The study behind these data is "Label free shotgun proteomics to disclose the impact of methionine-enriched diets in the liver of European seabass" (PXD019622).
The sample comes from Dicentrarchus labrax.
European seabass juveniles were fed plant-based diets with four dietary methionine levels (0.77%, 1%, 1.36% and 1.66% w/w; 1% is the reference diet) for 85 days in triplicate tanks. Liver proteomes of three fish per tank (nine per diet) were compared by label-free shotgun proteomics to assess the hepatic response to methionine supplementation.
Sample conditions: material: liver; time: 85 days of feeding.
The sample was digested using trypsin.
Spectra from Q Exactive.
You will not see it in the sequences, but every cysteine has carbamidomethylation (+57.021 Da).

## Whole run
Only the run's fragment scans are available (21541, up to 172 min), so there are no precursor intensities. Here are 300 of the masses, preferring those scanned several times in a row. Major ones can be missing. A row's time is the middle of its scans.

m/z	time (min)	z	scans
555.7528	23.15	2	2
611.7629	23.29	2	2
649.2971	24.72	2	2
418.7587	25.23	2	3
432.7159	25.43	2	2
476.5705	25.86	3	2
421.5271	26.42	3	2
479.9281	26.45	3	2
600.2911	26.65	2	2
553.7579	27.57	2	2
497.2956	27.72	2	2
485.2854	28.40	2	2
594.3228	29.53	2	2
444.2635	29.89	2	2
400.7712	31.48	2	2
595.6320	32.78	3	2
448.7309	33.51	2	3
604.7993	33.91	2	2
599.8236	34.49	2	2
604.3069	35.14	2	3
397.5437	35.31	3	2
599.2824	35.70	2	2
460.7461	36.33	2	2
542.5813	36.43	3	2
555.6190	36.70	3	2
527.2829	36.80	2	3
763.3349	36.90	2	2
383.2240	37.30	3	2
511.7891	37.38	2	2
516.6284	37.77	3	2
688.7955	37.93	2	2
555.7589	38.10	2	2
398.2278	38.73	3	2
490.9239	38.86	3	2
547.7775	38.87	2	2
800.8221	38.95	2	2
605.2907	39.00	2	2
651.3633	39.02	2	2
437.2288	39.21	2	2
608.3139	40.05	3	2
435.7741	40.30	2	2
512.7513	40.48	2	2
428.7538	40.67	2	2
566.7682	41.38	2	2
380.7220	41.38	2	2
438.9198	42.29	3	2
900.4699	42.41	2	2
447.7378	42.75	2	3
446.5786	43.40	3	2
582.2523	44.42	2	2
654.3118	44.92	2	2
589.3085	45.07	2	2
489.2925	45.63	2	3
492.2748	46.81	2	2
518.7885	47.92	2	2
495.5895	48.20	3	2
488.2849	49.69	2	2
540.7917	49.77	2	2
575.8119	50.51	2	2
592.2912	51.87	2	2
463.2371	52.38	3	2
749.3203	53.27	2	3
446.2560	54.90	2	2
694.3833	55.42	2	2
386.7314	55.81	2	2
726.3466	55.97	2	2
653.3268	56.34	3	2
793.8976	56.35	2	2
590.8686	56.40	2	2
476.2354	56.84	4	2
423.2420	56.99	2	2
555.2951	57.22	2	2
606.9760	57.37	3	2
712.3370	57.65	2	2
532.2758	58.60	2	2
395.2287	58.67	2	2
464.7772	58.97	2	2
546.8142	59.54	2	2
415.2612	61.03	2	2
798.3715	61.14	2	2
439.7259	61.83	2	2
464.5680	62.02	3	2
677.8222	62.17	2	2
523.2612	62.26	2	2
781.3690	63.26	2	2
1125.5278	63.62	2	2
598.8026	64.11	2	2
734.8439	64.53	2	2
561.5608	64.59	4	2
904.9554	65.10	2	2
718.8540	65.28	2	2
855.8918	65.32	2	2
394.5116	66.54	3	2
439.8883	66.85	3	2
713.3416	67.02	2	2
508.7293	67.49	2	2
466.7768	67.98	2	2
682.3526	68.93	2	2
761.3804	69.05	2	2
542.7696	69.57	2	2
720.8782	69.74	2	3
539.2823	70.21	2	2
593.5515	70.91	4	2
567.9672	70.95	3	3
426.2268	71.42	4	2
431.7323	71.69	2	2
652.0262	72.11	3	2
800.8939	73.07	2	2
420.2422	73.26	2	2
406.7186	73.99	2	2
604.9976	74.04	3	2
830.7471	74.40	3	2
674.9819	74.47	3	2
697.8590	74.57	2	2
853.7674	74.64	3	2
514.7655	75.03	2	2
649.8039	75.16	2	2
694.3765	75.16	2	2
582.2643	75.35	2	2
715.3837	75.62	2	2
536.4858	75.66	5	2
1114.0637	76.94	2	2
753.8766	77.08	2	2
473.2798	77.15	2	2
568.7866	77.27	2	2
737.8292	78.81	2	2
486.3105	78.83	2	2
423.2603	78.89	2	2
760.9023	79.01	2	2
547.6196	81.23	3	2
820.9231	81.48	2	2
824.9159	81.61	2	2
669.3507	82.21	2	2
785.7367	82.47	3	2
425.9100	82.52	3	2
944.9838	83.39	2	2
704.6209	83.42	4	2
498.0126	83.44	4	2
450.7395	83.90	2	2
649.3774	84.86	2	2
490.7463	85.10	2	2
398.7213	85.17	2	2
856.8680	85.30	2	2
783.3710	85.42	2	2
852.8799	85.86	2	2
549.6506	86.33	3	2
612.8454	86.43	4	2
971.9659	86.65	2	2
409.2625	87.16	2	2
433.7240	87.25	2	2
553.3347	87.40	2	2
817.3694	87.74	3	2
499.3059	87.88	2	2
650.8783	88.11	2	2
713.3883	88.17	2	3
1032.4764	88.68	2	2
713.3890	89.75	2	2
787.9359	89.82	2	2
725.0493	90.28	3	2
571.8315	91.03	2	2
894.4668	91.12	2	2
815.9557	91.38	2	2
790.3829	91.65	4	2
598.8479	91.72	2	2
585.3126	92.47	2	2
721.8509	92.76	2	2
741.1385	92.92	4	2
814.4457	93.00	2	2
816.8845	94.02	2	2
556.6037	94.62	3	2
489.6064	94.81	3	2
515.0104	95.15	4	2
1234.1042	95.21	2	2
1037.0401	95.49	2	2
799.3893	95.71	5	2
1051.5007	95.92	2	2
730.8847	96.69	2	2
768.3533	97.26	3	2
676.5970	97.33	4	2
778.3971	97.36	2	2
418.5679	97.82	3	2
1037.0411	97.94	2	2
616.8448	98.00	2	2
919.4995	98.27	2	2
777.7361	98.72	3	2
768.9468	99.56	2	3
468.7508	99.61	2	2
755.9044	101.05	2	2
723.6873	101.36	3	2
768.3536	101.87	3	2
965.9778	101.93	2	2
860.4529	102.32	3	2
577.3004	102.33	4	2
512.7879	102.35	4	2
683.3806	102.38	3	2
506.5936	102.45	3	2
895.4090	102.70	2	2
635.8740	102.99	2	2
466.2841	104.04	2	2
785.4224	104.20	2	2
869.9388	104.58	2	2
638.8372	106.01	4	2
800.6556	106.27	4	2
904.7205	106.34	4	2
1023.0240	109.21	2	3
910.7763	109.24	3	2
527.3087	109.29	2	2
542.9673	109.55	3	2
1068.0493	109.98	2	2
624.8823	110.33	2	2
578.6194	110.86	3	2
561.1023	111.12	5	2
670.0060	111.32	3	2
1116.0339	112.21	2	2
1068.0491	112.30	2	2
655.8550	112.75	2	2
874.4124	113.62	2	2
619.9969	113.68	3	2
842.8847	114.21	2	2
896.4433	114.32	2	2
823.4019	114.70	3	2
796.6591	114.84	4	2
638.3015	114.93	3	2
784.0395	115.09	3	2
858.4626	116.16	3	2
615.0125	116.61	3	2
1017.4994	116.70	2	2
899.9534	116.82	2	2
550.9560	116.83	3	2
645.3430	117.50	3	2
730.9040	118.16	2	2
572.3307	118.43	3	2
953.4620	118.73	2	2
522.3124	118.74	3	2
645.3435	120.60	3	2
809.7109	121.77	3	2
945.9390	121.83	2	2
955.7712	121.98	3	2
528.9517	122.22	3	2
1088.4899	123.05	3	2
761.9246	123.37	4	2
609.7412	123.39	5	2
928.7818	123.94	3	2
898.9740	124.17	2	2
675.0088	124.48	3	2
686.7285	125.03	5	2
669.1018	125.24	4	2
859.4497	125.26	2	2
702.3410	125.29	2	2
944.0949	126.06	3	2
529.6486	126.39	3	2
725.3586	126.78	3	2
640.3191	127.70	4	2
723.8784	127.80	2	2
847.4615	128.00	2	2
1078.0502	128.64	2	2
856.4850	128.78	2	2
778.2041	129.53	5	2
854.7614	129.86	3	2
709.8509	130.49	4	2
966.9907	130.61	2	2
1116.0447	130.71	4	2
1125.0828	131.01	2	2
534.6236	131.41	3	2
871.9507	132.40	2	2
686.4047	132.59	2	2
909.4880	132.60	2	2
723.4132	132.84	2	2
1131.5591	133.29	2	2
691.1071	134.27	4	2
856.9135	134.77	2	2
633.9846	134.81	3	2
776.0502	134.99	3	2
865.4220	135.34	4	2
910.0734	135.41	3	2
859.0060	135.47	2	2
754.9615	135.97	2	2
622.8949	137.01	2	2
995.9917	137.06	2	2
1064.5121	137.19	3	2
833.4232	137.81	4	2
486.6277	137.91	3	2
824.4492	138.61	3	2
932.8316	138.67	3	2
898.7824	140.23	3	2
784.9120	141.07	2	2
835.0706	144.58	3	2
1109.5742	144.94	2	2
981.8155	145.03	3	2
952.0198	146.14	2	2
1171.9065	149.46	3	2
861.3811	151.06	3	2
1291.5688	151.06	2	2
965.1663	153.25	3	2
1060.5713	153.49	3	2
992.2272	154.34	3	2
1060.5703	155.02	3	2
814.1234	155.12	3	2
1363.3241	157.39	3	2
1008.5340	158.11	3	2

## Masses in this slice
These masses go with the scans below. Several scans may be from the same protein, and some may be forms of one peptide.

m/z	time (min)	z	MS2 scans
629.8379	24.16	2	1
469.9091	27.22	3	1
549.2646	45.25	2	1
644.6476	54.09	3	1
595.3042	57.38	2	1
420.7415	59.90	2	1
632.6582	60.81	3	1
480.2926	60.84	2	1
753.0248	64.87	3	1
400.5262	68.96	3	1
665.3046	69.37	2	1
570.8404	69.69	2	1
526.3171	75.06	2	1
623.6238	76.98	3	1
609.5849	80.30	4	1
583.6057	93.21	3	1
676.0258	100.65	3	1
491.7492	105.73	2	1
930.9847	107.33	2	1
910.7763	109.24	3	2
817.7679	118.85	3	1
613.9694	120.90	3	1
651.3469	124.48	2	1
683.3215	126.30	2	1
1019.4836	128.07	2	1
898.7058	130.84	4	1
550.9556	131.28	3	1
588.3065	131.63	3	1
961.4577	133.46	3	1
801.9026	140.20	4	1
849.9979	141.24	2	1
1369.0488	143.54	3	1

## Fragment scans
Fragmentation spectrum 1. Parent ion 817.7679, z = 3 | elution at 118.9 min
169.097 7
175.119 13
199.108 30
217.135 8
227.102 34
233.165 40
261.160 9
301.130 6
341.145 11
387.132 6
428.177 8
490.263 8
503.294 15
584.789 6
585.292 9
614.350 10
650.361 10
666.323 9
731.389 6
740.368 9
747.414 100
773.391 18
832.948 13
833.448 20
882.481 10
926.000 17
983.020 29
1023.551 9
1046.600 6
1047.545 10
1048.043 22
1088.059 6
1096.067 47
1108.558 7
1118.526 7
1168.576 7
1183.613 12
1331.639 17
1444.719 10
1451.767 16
Best match: FLPENSVGRPPYAYIPFSAGLR, 99%
From: Cytochrome P450 4V2 (LOC127354052, A0A8C4INV9)
Peak labels: y1 = 175.12 | int. PE-CO = 199.11 | int. PE = 227.10 | a2 = 233.17 | b2 = 261.16 | int. PEN = 341.15 | int. PENS = 428.18 | y5 = 503.29 | y6 = 650.36 | y7 = 747.41 | y15++ = 832.95 | y15++ isotope = 833.45 | y16++ = 882.48 | y17++ = 926.00 | y18++ = 983.02 | y19++ = 1047.55 | y19++ isotope = 1048.04 | y20++ = 1096.07 | y13 = 1451.77

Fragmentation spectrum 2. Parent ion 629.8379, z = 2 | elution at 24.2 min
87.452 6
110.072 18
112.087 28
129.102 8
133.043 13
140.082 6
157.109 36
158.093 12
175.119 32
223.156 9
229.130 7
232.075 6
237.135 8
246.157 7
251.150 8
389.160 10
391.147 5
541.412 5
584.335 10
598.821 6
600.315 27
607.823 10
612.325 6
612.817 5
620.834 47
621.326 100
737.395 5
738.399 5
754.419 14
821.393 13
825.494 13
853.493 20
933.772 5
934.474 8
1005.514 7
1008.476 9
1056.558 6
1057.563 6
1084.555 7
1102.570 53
Best match: RPAISTAGVCAR, 99%
From: AB hydrolase-1 domain-containing protein (ephx2, A0A8C4DTQ7)
Peak labels: R-NH3 immonium = 112.09 | C(cam) immonium = 133.04 | y1-H2O = 157.11 | y1-NH3 = 158.09 | y1 = 175.12 | y2-NH3 = 229.13 | int. CA = 232.08 | b2-NH3 = 237.14 | y2 = 246.16 | y3-NH3 = 389.16 | p-H2O++ = 620.83 | p-NH3++ = 621.33 | b8-NH3 = 737.40 | b8 = 754.42 | y8 = 821.39 | a9 = 825.49 | b9 = 853.49 | y9 = 934.47 | y10 = 1005.51 | a11 = 1056.56 | a11 isotope = 1057.56 | b11 = 1084.56 | y11 = 1102.57

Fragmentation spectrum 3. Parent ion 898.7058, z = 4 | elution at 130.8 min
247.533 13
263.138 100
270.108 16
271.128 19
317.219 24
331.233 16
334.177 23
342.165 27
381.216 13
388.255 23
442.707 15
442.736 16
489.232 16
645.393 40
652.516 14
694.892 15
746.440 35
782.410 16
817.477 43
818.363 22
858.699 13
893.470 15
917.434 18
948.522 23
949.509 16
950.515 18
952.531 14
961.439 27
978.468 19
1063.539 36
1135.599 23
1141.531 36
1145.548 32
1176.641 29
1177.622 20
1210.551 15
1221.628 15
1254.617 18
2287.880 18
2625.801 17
Best match: GKECTLGTNPISVAAPAKDGDSFVLDMATSAVALGK, 90%
From: Malate dehydrogenase (LOC127352788, A0A8C4IFI1)
Peak labels: y3 = 317.22 | int. SFV = 334.18 | y4 = 388.26 | y7 = 645.39 | y8 = 746.44 | y9 = 817.48 | y10 = 948.52 | b9 = 961.44 | y11 = 1063.54 | y12 = 1176.64

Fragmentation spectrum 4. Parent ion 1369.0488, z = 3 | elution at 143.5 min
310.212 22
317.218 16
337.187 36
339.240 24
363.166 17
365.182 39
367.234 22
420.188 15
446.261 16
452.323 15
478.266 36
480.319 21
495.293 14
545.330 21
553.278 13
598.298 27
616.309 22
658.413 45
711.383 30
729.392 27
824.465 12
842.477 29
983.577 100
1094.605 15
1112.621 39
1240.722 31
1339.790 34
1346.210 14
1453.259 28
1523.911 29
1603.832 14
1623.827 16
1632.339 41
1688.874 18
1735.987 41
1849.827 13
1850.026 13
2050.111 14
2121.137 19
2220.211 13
Best match: SFQGPVLIGSSQGGVNIEDVAAENPDAIVKEPIDIVEGIK, 99%
From: Succinate--CoA ligase [ADP-forming] subunit beta, mitochondrial (SUCLA2, A0A8C4GYK2)
Peak labels: int. PVL = 310.21 | y3 = 317.22 | b3 = 363.17 | int. GPVL = 367.23 | b4 = 420.19 | y4 = 446.26 | int. PVLIG = 480.32 | y5 = 545.33 | b6-H2O = 598.30 | b6 = 616.31 | y6 = 658.41 | b7-H2O = 711.38 | b7 = 729.39 | b8-H2O = 824.47 | b8 = 842.48 | y9 = 983.58 | y10-H2O = 1094.61 | y10 = 1112.62 | y11 = 1240.72 | y12 = 1339.79 | y25++ = 1346.21 | y14 = 1523.91 | y31++ = 1603.83 | y32++ = 1632.34 | y33++ = 1688.87 | y16 = 1735.99 | y17 = 1850.03 | y19 = 2050.11 | y20 = 2121.14 | y21 = 2220.21

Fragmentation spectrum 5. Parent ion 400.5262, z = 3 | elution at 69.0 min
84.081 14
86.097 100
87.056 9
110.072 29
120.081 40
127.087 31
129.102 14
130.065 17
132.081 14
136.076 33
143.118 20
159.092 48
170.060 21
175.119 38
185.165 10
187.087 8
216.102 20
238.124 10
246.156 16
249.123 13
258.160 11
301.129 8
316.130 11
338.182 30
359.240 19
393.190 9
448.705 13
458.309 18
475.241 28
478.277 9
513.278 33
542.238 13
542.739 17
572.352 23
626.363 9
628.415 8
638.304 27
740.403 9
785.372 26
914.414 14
Best match: VWEFYHYR, 98%
From: NAD-dependent protein deacylase sirtuin-5, mitochondrial (sirt5, A0A8C4GUS0)
Peak labels: H immonium = 110.07 | F immonium = 120.08 | Y immonium = 136.08 | W immonium = 159.09 | y1 = 175.12 | y3++ = 238.12 | a2 = 258.16 | int. YH = 301.13 | int. WE = 316.13 | y2 = 338.18 | y5++ = 393.19 | y6-H2O++ = 448.71 | y3 = 475.24 | y7-NH3++ = 542.24 | y7-NH3++ isotope = 542.74 | y4 = 638.30 | y5 = 785.37 | y6 = 914.41

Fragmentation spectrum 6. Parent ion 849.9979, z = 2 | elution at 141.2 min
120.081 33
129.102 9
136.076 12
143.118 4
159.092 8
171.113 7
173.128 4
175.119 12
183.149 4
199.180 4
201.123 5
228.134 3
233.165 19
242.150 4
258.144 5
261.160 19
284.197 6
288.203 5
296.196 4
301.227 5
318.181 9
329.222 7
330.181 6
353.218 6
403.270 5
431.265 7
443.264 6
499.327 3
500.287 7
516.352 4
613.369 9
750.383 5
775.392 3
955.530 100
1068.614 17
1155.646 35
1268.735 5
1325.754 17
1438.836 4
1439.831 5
Best match: FLLGLSLPTNQNLLR, 99%
From: Protein NLRC3 (A0A8P4GJJ2)
Peak labels: F immonium = 120.08 | int. LG-CO = 143.12 | int. LG = 171.11 | int. LS-CO = 173.13 | y1 = 175.12 | int. LS = 201.12 | int. NL = 228.13 | a2 = 233.17 | int. GLS = 258.14 | b2 = 261.16 | int. LLG = 284.20 | y2 = 288.20 | a4 = 403.27 | b4 = 431.27 | b6-H2O = 613.37 | y8 = 955.53 | y9 = 1068.61 | y10 = 1155.65 | y11 = 1268.74 | y12 = 1325.75 | y13 = 1438.84 | y13 isotope = 1439.83

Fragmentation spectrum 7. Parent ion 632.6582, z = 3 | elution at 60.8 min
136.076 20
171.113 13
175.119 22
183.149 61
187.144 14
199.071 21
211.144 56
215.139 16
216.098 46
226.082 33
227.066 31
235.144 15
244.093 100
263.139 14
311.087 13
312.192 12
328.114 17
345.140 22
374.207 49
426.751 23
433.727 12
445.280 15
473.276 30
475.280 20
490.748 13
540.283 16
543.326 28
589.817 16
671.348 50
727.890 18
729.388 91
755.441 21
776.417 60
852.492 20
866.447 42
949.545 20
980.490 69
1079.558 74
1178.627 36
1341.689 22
Best match: NETPLYVVNHGETGPIR, 99%
From: SEC24 homolog D, COPII coat complex component (sec24d, A0A8C4I6M0)
Peak labels: Y immonium = 136.08 | y1 = 175.12 | int. PL-CO = 183.15 | int. PL = 211.14 | a2 = 216.10 | b2-H2O = 226.08 | b2-NH3 = 227.07 | int. YV-CO = 235.14 | b2 = 244.09 | int. YV = 263.14 | int. TPL = 312.19 | b3-NH3 = 328.11 | b3 = 345.14 | int. PLY = 374.21 | y8++ = 433.73 | int. PLYV = 473.28 | y9++ = 490.75 | y10++ = 540.28 | y5 = 543.33 | y11++ = 589.82 | y12++ = 671.35 | y13++ = 727.89 | y7 = 729.39 | y14++ = 776.42 | y8 = 866.45 | y9 = 980.49 | y10 = 1079.56 | y11 = 1178.63 | y12 = 1341.69

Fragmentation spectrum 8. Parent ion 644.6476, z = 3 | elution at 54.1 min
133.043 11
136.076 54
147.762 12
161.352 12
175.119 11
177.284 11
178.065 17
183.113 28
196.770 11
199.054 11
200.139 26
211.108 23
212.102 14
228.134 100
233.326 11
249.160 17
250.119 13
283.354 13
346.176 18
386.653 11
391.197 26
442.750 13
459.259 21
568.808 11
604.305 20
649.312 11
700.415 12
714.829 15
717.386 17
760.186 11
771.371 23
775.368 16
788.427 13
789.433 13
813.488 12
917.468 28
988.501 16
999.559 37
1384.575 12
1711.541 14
Best match: LNYIMGDHAEALSNQQK, 99%
From: Clustered mitochondria protein homolog (cluha, A0A8C4E7M5)
Peak labels: Y immonium = 136.08 | a2 = 200.14 | b2-NH3 = 211.11 | b2 = 228.13 | b3 = 391.20 | y5 = 604.31 | y12++ = 649.31 | y13++ = 714.83 | y6 = 717.39 | y14++ = 771.37 | y7 = 788.43 | y7 isotope = 789.43 | y8 = 917.47 | y9 = 988.50

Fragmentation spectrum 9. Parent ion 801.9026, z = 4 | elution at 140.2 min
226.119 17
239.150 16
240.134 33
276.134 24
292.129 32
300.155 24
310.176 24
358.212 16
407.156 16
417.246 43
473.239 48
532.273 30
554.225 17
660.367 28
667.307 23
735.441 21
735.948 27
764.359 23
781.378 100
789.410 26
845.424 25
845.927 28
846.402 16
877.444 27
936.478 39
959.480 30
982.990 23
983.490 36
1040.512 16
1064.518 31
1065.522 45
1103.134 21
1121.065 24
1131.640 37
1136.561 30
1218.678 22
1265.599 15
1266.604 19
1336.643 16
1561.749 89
Best match: SIPIFDYQLYFQKPGAAEAEFEKDLER, 99%
From: AB hydrolase-1 domain-containing protein (ephx2, A0A8C4DTQ7)
Peak labels: int. PGA = 226.12 | int. FQ = 276.13 | int. YQ = 292.13 | int. PIF = 358.21 | int. DYQ = 407.16 | y3 = 417.25 | int. PIFD = 473.24 | y4 = 532.27 | int. FDYQ = 554.23 | y5 = 660.37 | int. PIFDYQ = 764.36 | y14++ = 781.38 | y6 = 789.41 | y15++ = 845.42 | y15++ isotope = 845.93 | y7 = 936.48 | y17++ = 982.99 | y17++ isotope = 983.49 | y18++ = 1064.52 | y8 = 1065.52 | y19++ = 1121.07 | y9 = 1136.56 | y10 = 1265.60 | y10 isotope = 1266.60 | y11 = 1336.64 | y14 = 1561.75

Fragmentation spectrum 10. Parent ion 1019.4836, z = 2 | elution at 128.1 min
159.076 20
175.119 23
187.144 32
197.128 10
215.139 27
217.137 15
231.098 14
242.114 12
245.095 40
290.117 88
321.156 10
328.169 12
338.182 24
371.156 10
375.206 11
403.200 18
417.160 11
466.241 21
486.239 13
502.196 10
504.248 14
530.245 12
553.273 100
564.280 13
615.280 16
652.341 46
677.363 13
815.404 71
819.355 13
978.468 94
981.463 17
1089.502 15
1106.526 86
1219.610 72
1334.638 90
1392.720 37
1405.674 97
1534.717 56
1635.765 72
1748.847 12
Best match: SAMLTEADLQYYVSQYR, 99%
From: AB hydrolase-1 domain-containing protein (ephx2, A0A8C4DTQ7)
Peak labels: b2 = 159.08 | y1 = 175.12 | int. LT-CO = 187.14 | int. LT-H2O = 197.13 | int. LT = 215.14 | int. TE = 231.10 | b3 = 290.12 | y2-NH3 = 321.16 | y2 = 338.18 | a4 = 375.21 | b4 = 403.20 | int. TEAD = 417.16 | y3 = 466.24 | b5-H2O = 486.24 | b5 = 504.25 | y4 = 553.27 | b6-H2O = 615.28 | y5 = 652.34 | y6 = 815.40 | b8 = 819.36 | y7 = 978.47 | y8-NH3 = 1089.50 | y8 = 1106.53 | y9 = 1219.61 | y10 = 1334.64 | y11 = 1405.67 | y12 = 1534.72 | y13 = 1635.77 | y14 = 1748.85

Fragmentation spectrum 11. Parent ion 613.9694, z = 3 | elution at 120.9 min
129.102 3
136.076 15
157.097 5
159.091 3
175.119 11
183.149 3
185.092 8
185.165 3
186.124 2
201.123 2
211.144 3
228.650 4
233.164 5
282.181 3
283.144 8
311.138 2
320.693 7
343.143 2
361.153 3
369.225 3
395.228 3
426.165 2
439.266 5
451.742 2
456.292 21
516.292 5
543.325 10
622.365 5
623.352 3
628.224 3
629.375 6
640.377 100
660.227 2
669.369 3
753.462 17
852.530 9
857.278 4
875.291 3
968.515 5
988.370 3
Best match: YFDSDCSLVLPSPLAR, 99%
From: Zgc:64106 (zgc:64106, A0A8P4GEM3)
Peak labels: Y immonium = 136.08 | int. PS-CO = 157.10 | y1 = 175.12 | int. LP-CO = 183.15 | int. PS = 185.09 | int. SL = 201.12 | int. LP = 211.14 | y4++ = 228.65 | int. PLA = 282.18 | a2 = 283.14 | b2 = 311.14 | y6++ = 320.69 | int. CSL-H2O = 343.14 | int. CSL = 361.15 | int. LPSP = 395.23 | b3 = 426.17 | y4-NH3 = 439.27 | y4 = 456.29 | y5 = 543.33 | y6-H2O = 622.37 | y6-NH3 = 623.35 | b5 = 628.22 | y6 = 640.38 | y7 = 753.46 | y8 = 852.53 | b7-H2O = 857.28 | b7 = 875.29 | b8 = 988.37

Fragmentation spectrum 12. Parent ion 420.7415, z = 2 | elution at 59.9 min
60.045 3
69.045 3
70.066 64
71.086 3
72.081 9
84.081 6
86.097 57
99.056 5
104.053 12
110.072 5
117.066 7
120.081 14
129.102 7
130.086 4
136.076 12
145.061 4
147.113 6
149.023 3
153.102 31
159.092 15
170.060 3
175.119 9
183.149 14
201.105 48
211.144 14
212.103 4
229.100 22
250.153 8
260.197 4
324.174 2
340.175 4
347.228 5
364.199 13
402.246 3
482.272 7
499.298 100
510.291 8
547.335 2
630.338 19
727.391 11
Best match: LPMPNLR, 99%
From: Methanethiol oxidase (selenbp1, A0A8C4DN00)
Peak labels: P immonium = 70.07 | L/I immonium = 86.10 | M immonium = 104.05 | y1 = 175.12 | a2 = 183.15 | int. PM-CO = 201.11 | b2 = 211.14 | int. PN = 212.10 | int. PM = 229.10 | y4++ = 250.15 | b3-H2O = 324.17 | y6++ = 364.20 | y3 = 402.25 | y4-NH3 = 482.27 | y4 = 499.30 | y5 = 630.34 | y6 = 727.39

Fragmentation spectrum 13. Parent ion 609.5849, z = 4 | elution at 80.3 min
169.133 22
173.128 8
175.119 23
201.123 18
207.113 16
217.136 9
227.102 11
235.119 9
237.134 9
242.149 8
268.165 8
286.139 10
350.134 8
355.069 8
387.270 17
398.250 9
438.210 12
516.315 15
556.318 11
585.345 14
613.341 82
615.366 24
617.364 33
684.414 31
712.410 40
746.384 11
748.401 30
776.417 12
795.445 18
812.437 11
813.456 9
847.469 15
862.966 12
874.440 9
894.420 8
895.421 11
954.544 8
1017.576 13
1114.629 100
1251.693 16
Best match: RLQGTGVTANSVHPGIVMTEVLR, 99%
From: Zgc:64106 (zgc:64106, A0A8P4GEM3)
Peak labels: int. VT-CO = 173.13 | y1 = 175.12 | int. VT = 201.12 | int. HP = 235.12 | int. VH = 237.13 | int. LQ = 242.15 | int. PGI = 268.17 | y3 = 387.27 | b3 = 398.25 | int. NSVH = 438.21 | y4 = 516.32 | b5 = 556.32 | a6 = 585.35 | b6 = 613.34 | y5 = 617.36 | a7 = 684.41 | b7 = 712.41 | y6 = 748.40 | y14++ = 776.42 | b8-H2O = 795.45 | b8 = 813.46 | y7 = 847.47 | y9 = 1017.58 | y10 = 1114.63 | y11 = 1251.69

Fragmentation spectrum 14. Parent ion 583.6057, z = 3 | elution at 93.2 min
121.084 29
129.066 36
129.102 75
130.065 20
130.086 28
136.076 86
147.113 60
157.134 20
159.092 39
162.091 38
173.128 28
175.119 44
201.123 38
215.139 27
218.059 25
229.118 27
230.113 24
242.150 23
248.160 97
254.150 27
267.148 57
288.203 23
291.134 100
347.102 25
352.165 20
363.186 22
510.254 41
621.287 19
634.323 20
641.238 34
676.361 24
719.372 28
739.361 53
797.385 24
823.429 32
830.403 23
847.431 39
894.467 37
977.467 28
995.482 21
Best match: FFGCELGAQTQFDTK, 99%
From: Eukaryotic translation initiation factor 5 (eif5, A0A8C4DTQ0)
Peak labels: y1-H2O = 129.10 | y1-NH3 = 130.09 | y1 = 147.11 | int. LGA = 242.15 | y2 = 248.16 | a2 = 267.15 | int. GCE = 347.10 | b3 = 352.17 | y3 = 363.19 | y4 = 510.25 | y5-NH3 = 621.29 | b5 = 641.24 | y6 = 739.36 | y9-H2O = 977.47 | y9 = 995.48

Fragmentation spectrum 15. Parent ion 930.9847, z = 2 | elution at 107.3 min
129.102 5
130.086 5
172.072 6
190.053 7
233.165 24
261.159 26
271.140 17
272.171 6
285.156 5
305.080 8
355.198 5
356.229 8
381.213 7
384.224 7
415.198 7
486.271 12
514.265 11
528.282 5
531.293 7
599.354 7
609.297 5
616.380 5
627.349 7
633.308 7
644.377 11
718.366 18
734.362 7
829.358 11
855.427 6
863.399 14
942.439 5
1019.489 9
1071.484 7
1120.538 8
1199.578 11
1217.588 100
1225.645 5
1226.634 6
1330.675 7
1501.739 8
Best match: LFVGNLPTGVTEEDLEK, 99%
From: RRM domain-containing protein (A0A8C4DL25)
Peak labels: y1-H2O = 129.10 | y1-NH3 = 130.09 | int. GN = 172.07 | a2 = 233.17 | b2 = 261.16 | int. VGN = 271.14 | int. GNL = 285.16 | int. PTGV = 355.20 | int. VGNL = 384.22 | b5-NH3 = 514.27 | b5 = 531.29 | y11++ = 609.30 | a6 = 616.38 | b6-NH3 = 627.35 | y5 = 633.31 | b6 = 644.38 | y7 = 863.40 | y9 = 1019.49 | y10 = 1120.54 | y11-H2O = 1199.58 | y11 = 1217.59 | y12 = 1330.68 | y14 = 1501.74

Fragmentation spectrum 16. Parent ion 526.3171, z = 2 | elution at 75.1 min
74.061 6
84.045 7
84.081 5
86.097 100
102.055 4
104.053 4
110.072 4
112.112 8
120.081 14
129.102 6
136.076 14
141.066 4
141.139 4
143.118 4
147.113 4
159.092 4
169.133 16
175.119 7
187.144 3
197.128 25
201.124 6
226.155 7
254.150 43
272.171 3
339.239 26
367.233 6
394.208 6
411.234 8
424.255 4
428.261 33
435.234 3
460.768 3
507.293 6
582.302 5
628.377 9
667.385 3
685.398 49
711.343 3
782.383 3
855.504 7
Best match: GVPIQGPQKK, 65%; alternatively GVPIGQPQKK, 5%; alternatively anything else, 30%
These differ by one swap of neighbours.
From: KIAA0232 (kiaa0232, A0A8C4IB29), if the peptide is right
Peak labels for the leading candidate: Q-NH3 immonium = 84.05 | K-NH3 immonium = 84.08 | L/I immonium = 86.10 | a2 = 129.10 | y1 = 147.11 | int. VP-CO = 169.13 | int. VP = 197.13 | a3 = 226.16 | b3 = 254.15 | a4 = 339.24 | b4 = 367.23 | int. GPQK = 411.23 | y6 = 685.40

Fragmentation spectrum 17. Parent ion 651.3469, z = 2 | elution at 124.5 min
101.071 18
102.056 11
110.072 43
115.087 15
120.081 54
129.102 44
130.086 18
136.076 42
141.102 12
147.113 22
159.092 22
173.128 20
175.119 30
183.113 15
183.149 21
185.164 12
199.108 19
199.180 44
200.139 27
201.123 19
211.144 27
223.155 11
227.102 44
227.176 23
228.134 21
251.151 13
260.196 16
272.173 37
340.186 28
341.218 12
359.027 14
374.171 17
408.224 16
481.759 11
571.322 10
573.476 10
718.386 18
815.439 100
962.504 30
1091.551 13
Best match: none found

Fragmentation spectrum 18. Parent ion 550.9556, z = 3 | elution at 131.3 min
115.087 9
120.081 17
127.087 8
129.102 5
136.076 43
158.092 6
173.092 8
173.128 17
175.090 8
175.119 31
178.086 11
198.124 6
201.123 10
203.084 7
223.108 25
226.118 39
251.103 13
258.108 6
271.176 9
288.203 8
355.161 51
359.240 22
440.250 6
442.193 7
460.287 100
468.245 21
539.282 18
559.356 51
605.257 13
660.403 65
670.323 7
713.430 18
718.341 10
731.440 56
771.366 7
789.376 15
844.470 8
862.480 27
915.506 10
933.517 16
Best match: YSPQEIAMATVTALR, 99%
From: Fructose-bisphosphate aldolase (LOC127355783, A0A8C4F7V1)
Peak labels: Y immonium = 136.08 | y1-NH3 = 158.09 | int. AT = 173.09 | int. TV-CO = 173.13 | int. AM-CO = 175.09 | y1 = 175.12 | int. PQ-CO = 198.12 | int. TV = 201.12 | int. AM = 203.08 | a2 = 223.11 | int. PQ = 226.12 | b2 = 251.10 | int. QE = 258.11 | y2-NH3 = 271.18 | y2 = 288.20 | int. PQE = 355.16 | y3 = 359.24 | int. SPQE = 442.19 | y4 = 460.29 | int. PQEI = 468.25 | int. PQEIA = 539.28 | y5 = 559.36 | b5 = 605.26 | y6 = 660.40 | int. PQEIAM = 670.32 | y7-H2O = 713.43 | b6 = 718.34 | y7 = 731.44 | b7-H2O = 771.37 | b7 = 789.38 | y8-H2O = 844.47 | y8 = 862.48 | y9-H2O = 915.51 | y9 = 933.52

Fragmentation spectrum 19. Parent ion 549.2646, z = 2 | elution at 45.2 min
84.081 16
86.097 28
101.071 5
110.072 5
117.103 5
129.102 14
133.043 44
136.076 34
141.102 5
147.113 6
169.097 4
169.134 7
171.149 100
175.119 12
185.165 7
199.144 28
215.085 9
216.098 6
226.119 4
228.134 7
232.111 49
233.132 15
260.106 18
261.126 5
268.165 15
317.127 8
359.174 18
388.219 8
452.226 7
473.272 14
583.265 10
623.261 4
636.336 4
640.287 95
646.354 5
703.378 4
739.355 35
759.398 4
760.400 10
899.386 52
Best match: VVCVGMNYR, 99%
From: Fumarylacetoacetate hydrolase domain containing 2A (A0A8C4IHH5)
Peak labels: C(cam) immonium = 133.04 | Y immonium = 136.08 | a2 = 171.15 | y1 = 175.12 | b2 = 199.14 | int. VC-CO = 232.11 | int. VC = 260.11 | int. CVG = 317.13 | b3 = 359.17 | y3 = 452.23 | y4 = 583.27 | y5-NH3 = 623.26 | y5 = 640.29 | y6 = 739.36 | y7 = 899.39

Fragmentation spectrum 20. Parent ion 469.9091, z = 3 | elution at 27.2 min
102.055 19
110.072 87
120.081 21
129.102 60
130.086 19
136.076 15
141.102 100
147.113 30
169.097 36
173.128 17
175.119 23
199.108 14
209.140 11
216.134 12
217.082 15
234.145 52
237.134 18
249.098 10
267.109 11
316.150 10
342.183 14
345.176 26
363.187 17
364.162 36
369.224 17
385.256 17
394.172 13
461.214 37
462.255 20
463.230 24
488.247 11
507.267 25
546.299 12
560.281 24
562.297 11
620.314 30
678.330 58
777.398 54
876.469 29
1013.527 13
Best match: APPEHVVSEVESK, 99%
From: Sulfurtransferase (LOC127356753, A0A8C4DUS8)
Peak labels: E immonium = 102.06 | H immonium = 110.07 | y1-H2O = 129.10 | y1-NH3 = 130.09 | a2 = 141.10 | y1 = 147.11 | b2 = 169.10 | int. HV-CO = 209.14 | y2-H2O = 216.13 | int. SE = 217.08 | y2 = 234.15 | int. HV = 237.13 | int. EH-H2O = 249.10 | int. EH = 267.11 | int. VSE = 316.15 | y3-H2O = 345.18 | y3 = 363.19 | int. PEH = 364.16 | int. PPEH = 461.21 | y4 = 462.26 | int. PEHV = 463.23 | y9++ = 507.27 | int. PPEHV = 560.28 | int. PEHVV = 562.30 | y11++ = 620.31 | y6 = 678.33 | y7 = 777.40 | y8 = 876.47 | y9 = 1013.53

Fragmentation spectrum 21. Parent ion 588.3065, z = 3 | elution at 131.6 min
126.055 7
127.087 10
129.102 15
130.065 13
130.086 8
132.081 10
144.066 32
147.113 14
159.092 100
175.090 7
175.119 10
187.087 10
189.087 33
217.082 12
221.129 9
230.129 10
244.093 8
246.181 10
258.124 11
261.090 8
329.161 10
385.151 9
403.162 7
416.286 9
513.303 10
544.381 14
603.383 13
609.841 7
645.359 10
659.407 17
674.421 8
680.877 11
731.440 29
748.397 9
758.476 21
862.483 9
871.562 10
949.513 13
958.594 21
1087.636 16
Best match: DTWAAMESLVDKGLVK, 99%
From: alcohol dehydrogenase (NADP(+)) (akr1a1a, A0A8P4KB92)
Peak labels: y1-H2O = 129.10 | y1-NH3 = 130.09 | y1 = 147.11 | W immonium = 159.09 | a2 = 189.09 | b2 = 217.08 | int. WA-CO = 230.13 | y2 = 246.18 | int. WA = 258.12 | int. ME = 261.09 | int. WAA = 329.16 | b3-H2O = 385.15 | b3 = 403.16 | y4 = 416.29 | y5 = 544.38 | y11++ = 609.84 | y12++ = 645.36 | y6 = 659.41 | y13++ = 680.88 | y7 = 758.48 | y8 = 871.56 | y9 = 958.59 | y10 = 1087.64

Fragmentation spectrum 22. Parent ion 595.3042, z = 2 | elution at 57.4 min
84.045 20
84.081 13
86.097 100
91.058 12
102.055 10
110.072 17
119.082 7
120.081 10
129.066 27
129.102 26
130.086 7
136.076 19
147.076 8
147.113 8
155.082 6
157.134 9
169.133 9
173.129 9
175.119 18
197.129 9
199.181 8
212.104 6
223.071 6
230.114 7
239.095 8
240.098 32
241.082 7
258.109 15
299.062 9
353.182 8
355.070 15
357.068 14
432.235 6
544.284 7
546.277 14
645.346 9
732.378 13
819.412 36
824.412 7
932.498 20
Best match: EQLSSVNWAR, 99%
From: Zinc finger protein-like 1 (zfpl1, A0A8C4I3M8)
Peak labels: E-H2O immonium = 84.05 | L/I immonium = 86.10 | a1 = 102.06 | y1 = 175.12 | a2 = 230.11 | b2-H2O = 240.10 | b2-NH3 = 241.08 | b2 = 258.11 | b3-H2O = 353.18 | y3 = 432.24 | y4 = 546.28 | y5 = 645.35 | y6 = 732.38 | y7 = 819.41 | y8 = 932.50

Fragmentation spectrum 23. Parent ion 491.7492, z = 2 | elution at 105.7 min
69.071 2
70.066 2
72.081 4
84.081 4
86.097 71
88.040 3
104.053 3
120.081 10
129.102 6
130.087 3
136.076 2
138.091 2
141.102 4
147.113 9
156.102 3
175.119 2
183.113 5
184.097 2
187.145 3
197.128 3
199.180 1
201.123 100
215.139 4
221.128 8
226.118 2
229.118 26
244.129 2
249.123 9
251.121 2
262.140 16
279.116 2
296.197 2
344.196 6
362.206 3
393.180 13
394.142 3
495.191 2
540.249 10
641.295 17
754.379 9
Best match: DLITFMDK, 99%
From: AB hydrolase-1 domain-containing protein (ephx2, A0A8C4DTQ7)
Peak labels: K-NH3 immonium = 84.08 | L/I immonium = 86.10 | a1 = 88.04 | M immonium = 104.05 | F immonium = 120.08 | y1-H2O = 129.10 | y1-NH3 = 130.09 | y1 = 147.11 | int. IT-CO = 187.15 | int. IT-H2O = 197.13 | a2 = 201.12 | int. IT = 215.14 | int. TF-CO = 221.13 | b2 = 229.12 | y2-H2O = 244.13 | int. TF = 249.12 | int. FM-CO = 251.12 | y2 = 262.14 | int. FM = 279.12 | int. ITF-H2O = 344.20 | int. ITF = 362.21 | y3 = 393.18 | int. FMD = 394.14 | int. TFMD = 495.19 | y4 = 540.25 | y5 = 641.30 | y6 = 754.38

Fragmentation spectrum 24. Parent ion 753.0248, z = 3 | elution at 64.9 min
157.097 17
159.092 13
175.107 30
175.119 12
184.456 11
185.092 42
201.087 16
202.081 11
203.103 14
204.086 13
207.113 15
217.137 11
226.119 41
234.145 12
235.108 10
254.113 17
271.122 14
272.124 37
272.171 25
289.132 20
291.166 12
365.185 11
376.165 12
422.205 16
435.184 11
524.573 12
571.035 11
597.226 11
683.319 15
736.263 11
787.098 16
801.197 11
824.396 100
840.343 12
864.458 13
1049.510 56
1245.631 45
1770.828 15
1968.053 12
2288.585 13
Best match: TTSFAESCKPVPQPSAFGSMK, 90%
From: Glycogen synthase kinase-3 beta (A0A8P4KBL9)
Peak labels: a2 = 175.11 | b2-H2O = 185.09 | int. AE = 201.09 | b2 = 203.10 | int. SF-CO = 207.11 | int. PQ = 226.12 | int. SF = 235.11 | b3-H2O = 272.12 | int. CK = 289.13 | y3 = 365.19 | int. SCK = 376.17 | y4 = 422.21 | int. SFAE = 435.18 | y8 = 824.40 | y10 = 1049.51 | y12 = 1245.63

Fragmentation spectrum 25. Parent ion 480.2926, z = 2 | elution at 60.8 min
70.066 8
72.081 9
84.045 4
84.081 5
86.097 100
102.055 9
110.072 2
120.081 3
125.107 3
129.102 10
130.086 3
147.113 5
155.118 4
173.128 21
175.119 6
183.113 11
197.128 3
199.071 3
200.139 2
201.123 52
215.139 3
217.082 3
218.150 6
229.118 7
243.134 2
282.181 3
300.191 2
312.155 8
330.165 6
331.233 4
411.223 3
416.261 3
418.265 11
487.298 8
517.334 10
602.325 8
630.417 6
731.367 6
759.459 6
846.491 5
Best match: LSEIVSLAK, 99%
From: Succinate--CoA ligase [ADP-forming] subunit beta, mitochondrial (SUCLA2, A0A8C4GYK2)
Peak labels: V immonium = 72.08 | E-H2O immonium = 84.05 | K-NH3 immonium = 84.08 | L/I immonium = 86.10 | E immonium = 102.06 | y1-H2O = 129.10 | y1-NH3 = 130.09 | y1 = 147.11 | a2 = 173.13 | b2-H2O = 183.11 | int. SE-H2O = 199.07 | y2-H2O = 200.14 | b2 = 201.12 | int. EI-CO = 215.14 | int. SE = 217.08 | y2 = 218.15 | int. EI = 243.13 | int. IVS-H2O = 282.18 | int. IVS = 300.19 | b3-H2O = 312.16 | b3 = 330.17 | y3 = 331.23 | y4 = 418.27 | y5 = 517.33 | y6 = 630.42 | y7 = 759.46 | y8 = 846.49
Another precursor seems to contribute: DLEDALQR, 2+, precursor 480.24. Ions: y1 = 175.12 | b2 = 229.12 | y3 = 416.26 | y4 = 487.30 | y5 = 602.33 | y6 = 731.37

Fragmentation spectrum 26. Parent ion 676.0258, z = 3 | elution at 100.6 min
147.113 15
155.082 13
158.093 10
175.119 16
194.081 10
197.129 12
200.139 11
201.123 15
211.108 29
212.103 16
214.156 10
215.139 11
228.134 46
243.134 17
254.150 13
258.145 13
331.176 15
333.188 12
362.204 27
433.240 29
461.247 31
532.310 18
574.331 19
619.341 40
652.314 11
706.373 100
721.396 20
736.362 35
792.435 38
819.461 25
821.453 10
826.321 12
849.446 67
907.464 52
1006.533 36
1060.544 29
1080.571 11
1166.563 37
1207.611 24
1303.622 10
Best match: LEELHNLPGGFLSSVASQK, 99%
From: AB hydrolase-1 domain-containing protein (ephx2, A0A8C4DTQ7)
Peak labels: y1 = 147.11 | int. PG = 155.08 | int. LS = 201.12 | int. PGG = 212.10 | a2 = 215.14 | b2 = 243.13 | y2-NH3 = 258.15 | y3 = 362.20 | y4 = 433.24 | y5 = 532.31 | y6 = 619.34 | y7 = 706.37 | b6 = 736.36 | y8 = 819.46 | a7 = 821.45 | b7 = 849.45 | b10 = 1060.54 | y11 = 1080.57 | b11 = 1207.61
Another precursor seems to contribute: VQISAAHTDEDIDHCVDAFIQTGR, 4+, precursor 675.32. Ions: y1 = 175.12 | b2 = 228.13 | y3 = 333.19 | y4 = 461.25 | y5 = 574.33 | y6 = 721.40 | y7 = 792.44 | y8 = 907.46 | y9 = 1006.53 | y10 = 1166.56 | y11 = 1303.62

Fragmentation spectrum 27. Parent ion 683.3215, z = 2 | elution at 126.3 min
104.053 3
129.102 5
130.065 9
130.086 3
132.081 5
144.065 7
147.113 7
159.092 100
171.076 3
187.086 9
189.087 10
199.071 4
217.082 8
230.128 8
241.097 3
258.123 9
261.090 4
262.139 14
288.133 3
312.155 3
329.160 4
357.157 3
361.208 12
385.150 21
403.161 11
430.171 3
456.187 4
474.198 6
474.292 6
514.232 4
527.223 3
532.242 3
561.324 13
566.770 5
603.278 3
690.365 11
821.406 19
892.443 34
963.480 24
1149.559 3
Compared with scan 21, this peptide measures about 397.27 Da lighter. Recurring here: scan 21's b2, b3 and y1. Shifted by that mass: that scan's y6 to 262.14 (y2 here), y7 to 361.21 (y3 here), y8 to 474.29 (y4 here), y9 to 561.32 (y5 here), y10 to 690.37 (y6 here).
Best match: DTWAAMESLVDK, 99%
From: alcohol dehydrogenase (NADP(+)) (akr1a1a, A0A8P4KB92)
Peak labels: M immonium = 104.05 | y1-H2O = 129.10 | y1-NH3 = 130.09 | y1 = 147.11 | W immonium = 159.09 | a2 = 189.09 | b2-H2O = 199.07 | b2 = 217.08 | int. WA-CO = 230.13 | int. WA = 258.12 | int. ME = 261.09 | y2 = 262.14 | int. TW = 288.13 | int. WAA = 329.16 | y3 = 361.21 | b3-H2O = 385.15 | b3 = 403.16 | b4-H2O = 456.19 | b4 = 474.20 | y4 = 474.29 | b5-H2O = 527.22 | y5 = 561.32 | y10-NH3++ = 566.77 | y6 = 690.37 | y7 = 821.41 | y8 = 892.44 | y9 = 963.48 | y10 = 1149.56

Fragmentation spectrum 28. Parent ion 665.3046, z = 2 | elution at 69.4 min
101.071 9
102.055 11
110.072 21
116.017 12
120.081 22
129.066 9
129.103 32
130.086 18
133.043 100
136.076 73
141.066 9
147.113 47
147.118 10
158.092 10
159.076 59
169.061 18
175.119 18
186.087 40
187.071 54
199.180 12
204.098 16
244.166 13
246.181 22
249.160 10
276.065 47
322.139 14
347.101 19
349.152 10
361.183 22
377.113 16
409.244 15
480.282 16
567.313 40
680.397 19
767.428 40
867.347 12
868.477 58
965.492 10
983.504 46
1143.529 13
Best match: DACDTSLSAYVK, 99%
From: F-actin-capping protein subunit alpha (capza1b, A0A8C4H183)
Peak labels: y1-H2O = 129.10 | y1-NH3 = 130.09 | C(cam) immonium = 133.04 | Y immonium = 136.08 | y1 = 147.11 | a2 = 159.08 | b2-H2O = 169.06 | b2 = 187.07 | y2 = 246.18 | int. CD = 276.07 | int. SAY = 322.14 | b3 = 347.10 | int. CDT = 377.11 | y3 = 409.24 | y4 = 480.28 | y5 = 567.31 | y6 = 680.40 | y7 = 767.43 | y8 = 868.48 | y9-H2O = 965.49 | y9 = 983.50 | y10 = 1143.53

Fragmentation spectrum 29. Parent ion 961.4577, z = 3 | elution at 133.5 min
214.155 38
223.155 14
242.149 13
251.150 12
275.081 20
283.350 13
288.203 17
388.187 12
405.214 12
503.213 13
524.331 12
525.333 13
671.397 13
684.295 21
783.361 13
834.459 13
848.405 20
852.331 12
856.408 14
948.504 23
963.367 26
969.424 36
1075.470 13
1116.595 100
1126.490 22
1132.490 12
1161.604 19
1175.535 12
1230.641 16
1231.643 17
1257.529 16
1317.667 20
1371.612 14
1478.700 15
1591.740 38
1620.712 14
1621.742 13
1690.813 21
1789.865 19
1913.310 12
Best match: QLYDCNWIVVNCSNPANYFHVLR, 99%
From: 2-oxoglutarate dehydrogenase complex component E1 (OGDH, A0A8P4FZA4)
Peak labels: a2 = 214.16 | b2 = 242.15 | int. CN = 275.08 | y2 = 288.20 | b3-NH3 = 388.19 | b3 = 405.21 | b4-NH3 = 503.21 | y4 = 524.33 | y5 = 671.40 | y6 = 834.46 | y7 = 948.50 | b7-NH3 = 963.37 | b8-H2O = 1075.47 | y9 = 1116.60 | y10 = 1230.64 | y10 isotope = 1231.64 | y11 = 1317.67 | y13 = 1591.74 | y14 = 1690.81 | y15 = 1789.87
Another precursor seems to contribute: HIMGMNVADYMSYLMEEDEDAYKK, 3+, precursor 961.75. Ions: b2 = 251.15 | b6 = 684.30 | b7 = 783.36 | b9 = 969.42 | y9 = 1126.49 | b10 = 1132.49 | y10 = 1257.53 | y13 = 1620.71

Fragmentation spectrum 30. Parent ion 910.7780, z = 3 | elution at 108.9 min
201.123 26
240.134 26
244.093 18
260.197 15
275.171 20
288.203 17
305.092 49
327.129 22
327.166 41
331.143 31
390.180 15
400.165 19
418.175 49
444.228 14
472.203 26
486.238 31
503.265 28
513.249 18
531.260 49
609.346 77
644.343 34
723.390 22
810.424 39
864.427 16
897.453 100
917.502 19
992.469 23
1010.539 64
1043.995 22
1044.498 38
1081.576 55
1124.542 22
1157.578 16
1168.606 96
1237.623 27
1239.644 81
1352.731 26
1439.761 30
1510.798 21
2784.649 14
Best match: LSGCLITEEGCASLASALSSNPSHLR, 99%
From: Protein NLRC3 (A0A8P4GJJ2)
Peak labels: b2 = 201.12 | b3-H2O = 240.13 | y2 = 288.20 | int. SGC = 305.09 | int. GCL = 331.14 | a4 = 390.18 | b4-H2O = 400.17 | b4 = 418.18 | int. GCLI = 444.23 | a5 = 503.27 | b5-H2O = 513.25 | b5 = 531.26 | y5 = 609.35 | b6 = 644.34 | y6 = 723.39 | y7 = 810.42 | y17++ = 864.43 | y8 = 897.45 | y9 = 1010.54 | y20++ = 1044.00 | y20++ isotope = 1044.50 | y10 = 1081.58 | y11 = 1168.61 | y12 = 1239.64 | y13 = 1352.73 | y14 = 1439.76 | y15 = 1510.80

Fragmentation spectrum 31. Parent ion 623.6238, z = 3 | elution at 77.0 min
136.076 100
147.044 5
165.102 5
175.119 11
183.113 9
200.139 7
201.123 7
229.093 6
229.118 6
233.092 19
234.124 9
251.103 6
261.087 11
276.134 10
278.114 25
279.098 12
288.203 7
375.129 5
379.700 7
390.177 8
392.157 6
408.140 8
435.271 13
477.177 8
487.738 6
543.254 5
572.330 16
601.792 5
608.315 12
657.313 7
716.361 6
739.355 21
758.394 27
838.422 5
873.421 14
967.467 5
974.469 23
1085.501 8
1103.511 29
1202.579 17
Best match: YNNFQVETDGEHFLR, 99%
From: SEC24 homolog D, COPII coat complex component (sec24d, A0A8C4I6M0)
Peak labels: Y immonium = 136.08 | y1 = 175.12 | int. VE-CO = 201.12 | int. NN = 229.09 | int. VE = 229.12 | b2-NH3 = 261.09 | int. FQ = 276.13 | b2 = 278.11 | y2 = 288.20 | b3-NH3 = 375.13 | y6++ = 379.70 | int. NFQ = 390.18 | b3 = 392.16 | y3 = 435.27 | y8++ = 487.74 | y9-H2O++ = 543.25 | y4 = 572.33 | y10++ = 601.79 | y11-NH3++ = 657.31 | y12++ = 739.36 | y6 = 758.39 | y7 = 873.42 | y8 = 974.47 | y9-H2O = 1085.50 | y9 = 1103.51 | y10 = 1202.58
Another precursor seems to contribute: YDEVMTAFGGR, 2+, precursor 623.28. Ions: b2 = 279.10 | b3 = 408.14 | y6 = 608.32 | y8 = 838.42 | y9 = 967.47

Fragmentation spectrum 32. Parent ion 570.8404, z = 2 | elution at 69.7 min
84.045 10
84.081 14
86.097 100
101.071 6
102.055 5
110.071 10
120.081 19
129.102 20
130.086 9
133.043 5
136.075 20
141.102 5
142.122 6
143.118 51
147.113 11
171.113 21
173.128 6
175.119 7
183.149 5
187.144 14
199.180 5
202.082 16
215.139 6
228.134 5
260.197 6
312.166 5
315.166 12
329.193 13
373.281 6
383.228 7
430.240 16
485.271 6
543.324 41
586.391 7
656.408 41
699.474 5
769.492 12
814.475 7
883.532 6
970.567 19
Best match: AVSNLILTGPR, 99%
From: DEP domain containing MTOR-interacting protein (deptor, A0A8C4DXV0)
Peak labels: L/I immonium = 86.10 | a2 = 143.12 | b2 = 171.11 | y1 = 175.12 | int. LT-CO = 187.14 | int. SN = 202.08 | int. LT = 215.14 | int. NL = 228.13 | y3-NH3 = 312.17 | int. SNL = 315.17 | y3 = 329.19 | y4 = 430.24 | b5 = 485.27 | y5 = 543.32 | y6 = 656.41 | y7 = 769.49 | y8 = 883.53 | y9 = 970.57

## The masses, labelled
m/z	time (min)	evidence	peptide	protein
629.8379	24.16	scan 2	RPAISTAGVCAR	ephx2
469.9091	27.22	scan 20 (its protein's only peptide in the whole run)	APPEHVVSEVESK	Sulfurtransferase (A0A8C4DUS8) (rests on one peptide)
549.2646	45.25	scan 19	VVCVGMNYR	Fumarylacetoacetate hydrolase domain containing 2A (A0A8C4IHH5)
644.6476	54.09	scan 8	LNYIMGDHAEALSNQQK	cluha
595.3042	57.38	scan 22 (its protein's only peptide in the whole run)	EQLSSVNWAR	zfpl1 (rests on one peptide)
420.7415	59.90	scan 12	LPMPNLR	selenbp1
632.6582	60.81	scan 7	NETPLYVVNHGETGPIR	sec24d
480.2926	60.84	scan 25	LSEIVSLAK	SUCLA2
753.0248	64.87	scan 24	TTSFAESCKPVPQPSAFGSMK	Glycogen synthase kinase-3 beta (A0A8P4KBL9)
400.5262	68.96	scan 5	VWEFYHYR	sirt5
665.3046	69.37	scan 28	DACDTSLSAYVK	capza1b
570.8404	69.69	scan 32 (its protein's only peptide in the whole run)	AVSNLILTGPR	deptor (rests on one peptide)
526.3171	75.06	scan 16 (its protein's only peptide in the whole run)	GVPIQGPQKK (uncertain)	KIAA0232 (A0A8C4IB29), if the peptide is right (rests on one peptide)
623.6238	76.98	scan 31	YNNFQVETDGEHFLR	sec24d
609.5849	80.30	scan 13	RLQGTGVTANSVHPGIVMTEVLR	Zgc:64106 (A0A8P4GEM3)
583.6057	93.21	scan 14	FFGCELGAQTQFDTK	eif5
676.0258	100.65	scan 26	LEELHNLPGGFLSSVASQK	ephx2
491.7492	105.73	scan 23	DLITFMDK	ephx2
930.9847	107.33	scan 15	LFVGNLPTGVTEEDLEK	RRM domain-containing protein (A0A8C4DL25)
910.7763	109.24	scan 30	LSGCLITEEGCASLASALSSNPSHLR	Protein NLRC3 (A0A8P4GJJ2)
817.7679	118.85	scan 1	FLPENSVGRPPYAYIPFSAGLR	Cytochrome P450 4V2 (A0A8C4INV9)
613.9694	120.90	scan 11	YFDSDCSLVLPSPLAR	Zgc:64106 (A0A8P4GEM3)
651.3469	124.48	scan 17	no label	-
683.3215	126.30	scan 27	DTWAAMESLVDK	akr1a1a
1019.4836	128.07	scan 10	SAMLTEADLQYYVSQYR	ephx2
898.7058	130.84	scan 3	GKECTLGTNPISVAAPAKDGDSFVLDMATSAVALGK	Malate dehydrogenase (A0A8C4IFI1)
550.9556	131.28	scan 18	YSPQEIAMATVTALR	Fructose-bisphosphate aldolase (A0A8C4F7V1)
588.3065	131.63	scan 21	DTWAAMESLVDKGLVK	akr1a1a
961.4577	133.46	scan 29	QLYDCNWIVVNCSNPANYFHVLR	OGDH
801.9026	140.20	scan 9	SIPIFDYQLYFQKPGAAEAEFEKDLER	ephx2
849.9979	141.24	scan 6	FLLGLSLPTNQNLLR	Protein NLRC3 (A0A8P4GJJ2)
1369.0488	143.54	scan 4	SFQGPVLIGSSQGGVNIEDVAAENPDAIVKEPIDIVEGIK	SUCLA2

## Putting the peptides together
- Scans 2, 9, 10, 23 and 26: 5 peptides of AB hydrolase-1 domain-containing protein (ephx2, A0A8C4DTQ7). These scans cover residues 27-45, 315-322, 376-402, 417-428 and 442-458 of its 561 residues.
- Scans 4 and 25: 2 peptides of Succinate--CoA ligase [ADP-forming] subunit beta, mitochondrial (SUCLA2, A0A8C4GYK2). These scans cover residues 143-182 and 410-418 of its 430 residues.
- Scans 6 and 30: 2 peptides of Protein NLRC3 (A0A8P4GJJ2). These scans cover residues 659-673 and 962-987 of its 1210 residues.
- Scans 7 and 31: 2 peptides of SEC24 homolog D, COPII coat complex component (sec24d, A0A8C4I6M0). These scans cover residues 378-394 and 693-707 of its 1064 residues.
- Scans 11 and 13: 2 peptides of Zgc:64106 (zgc:64106, A0A8P4GEM3). These scans cover residues 242-264 and 308-323 of its 342 residues.
- Scans 21 and 27: 2 peptides of alcohol dehydrogenase (NADP(+)) (akr1a1a, A0A8P4KB92). These scans cover residues 145-160 of its 328 residues.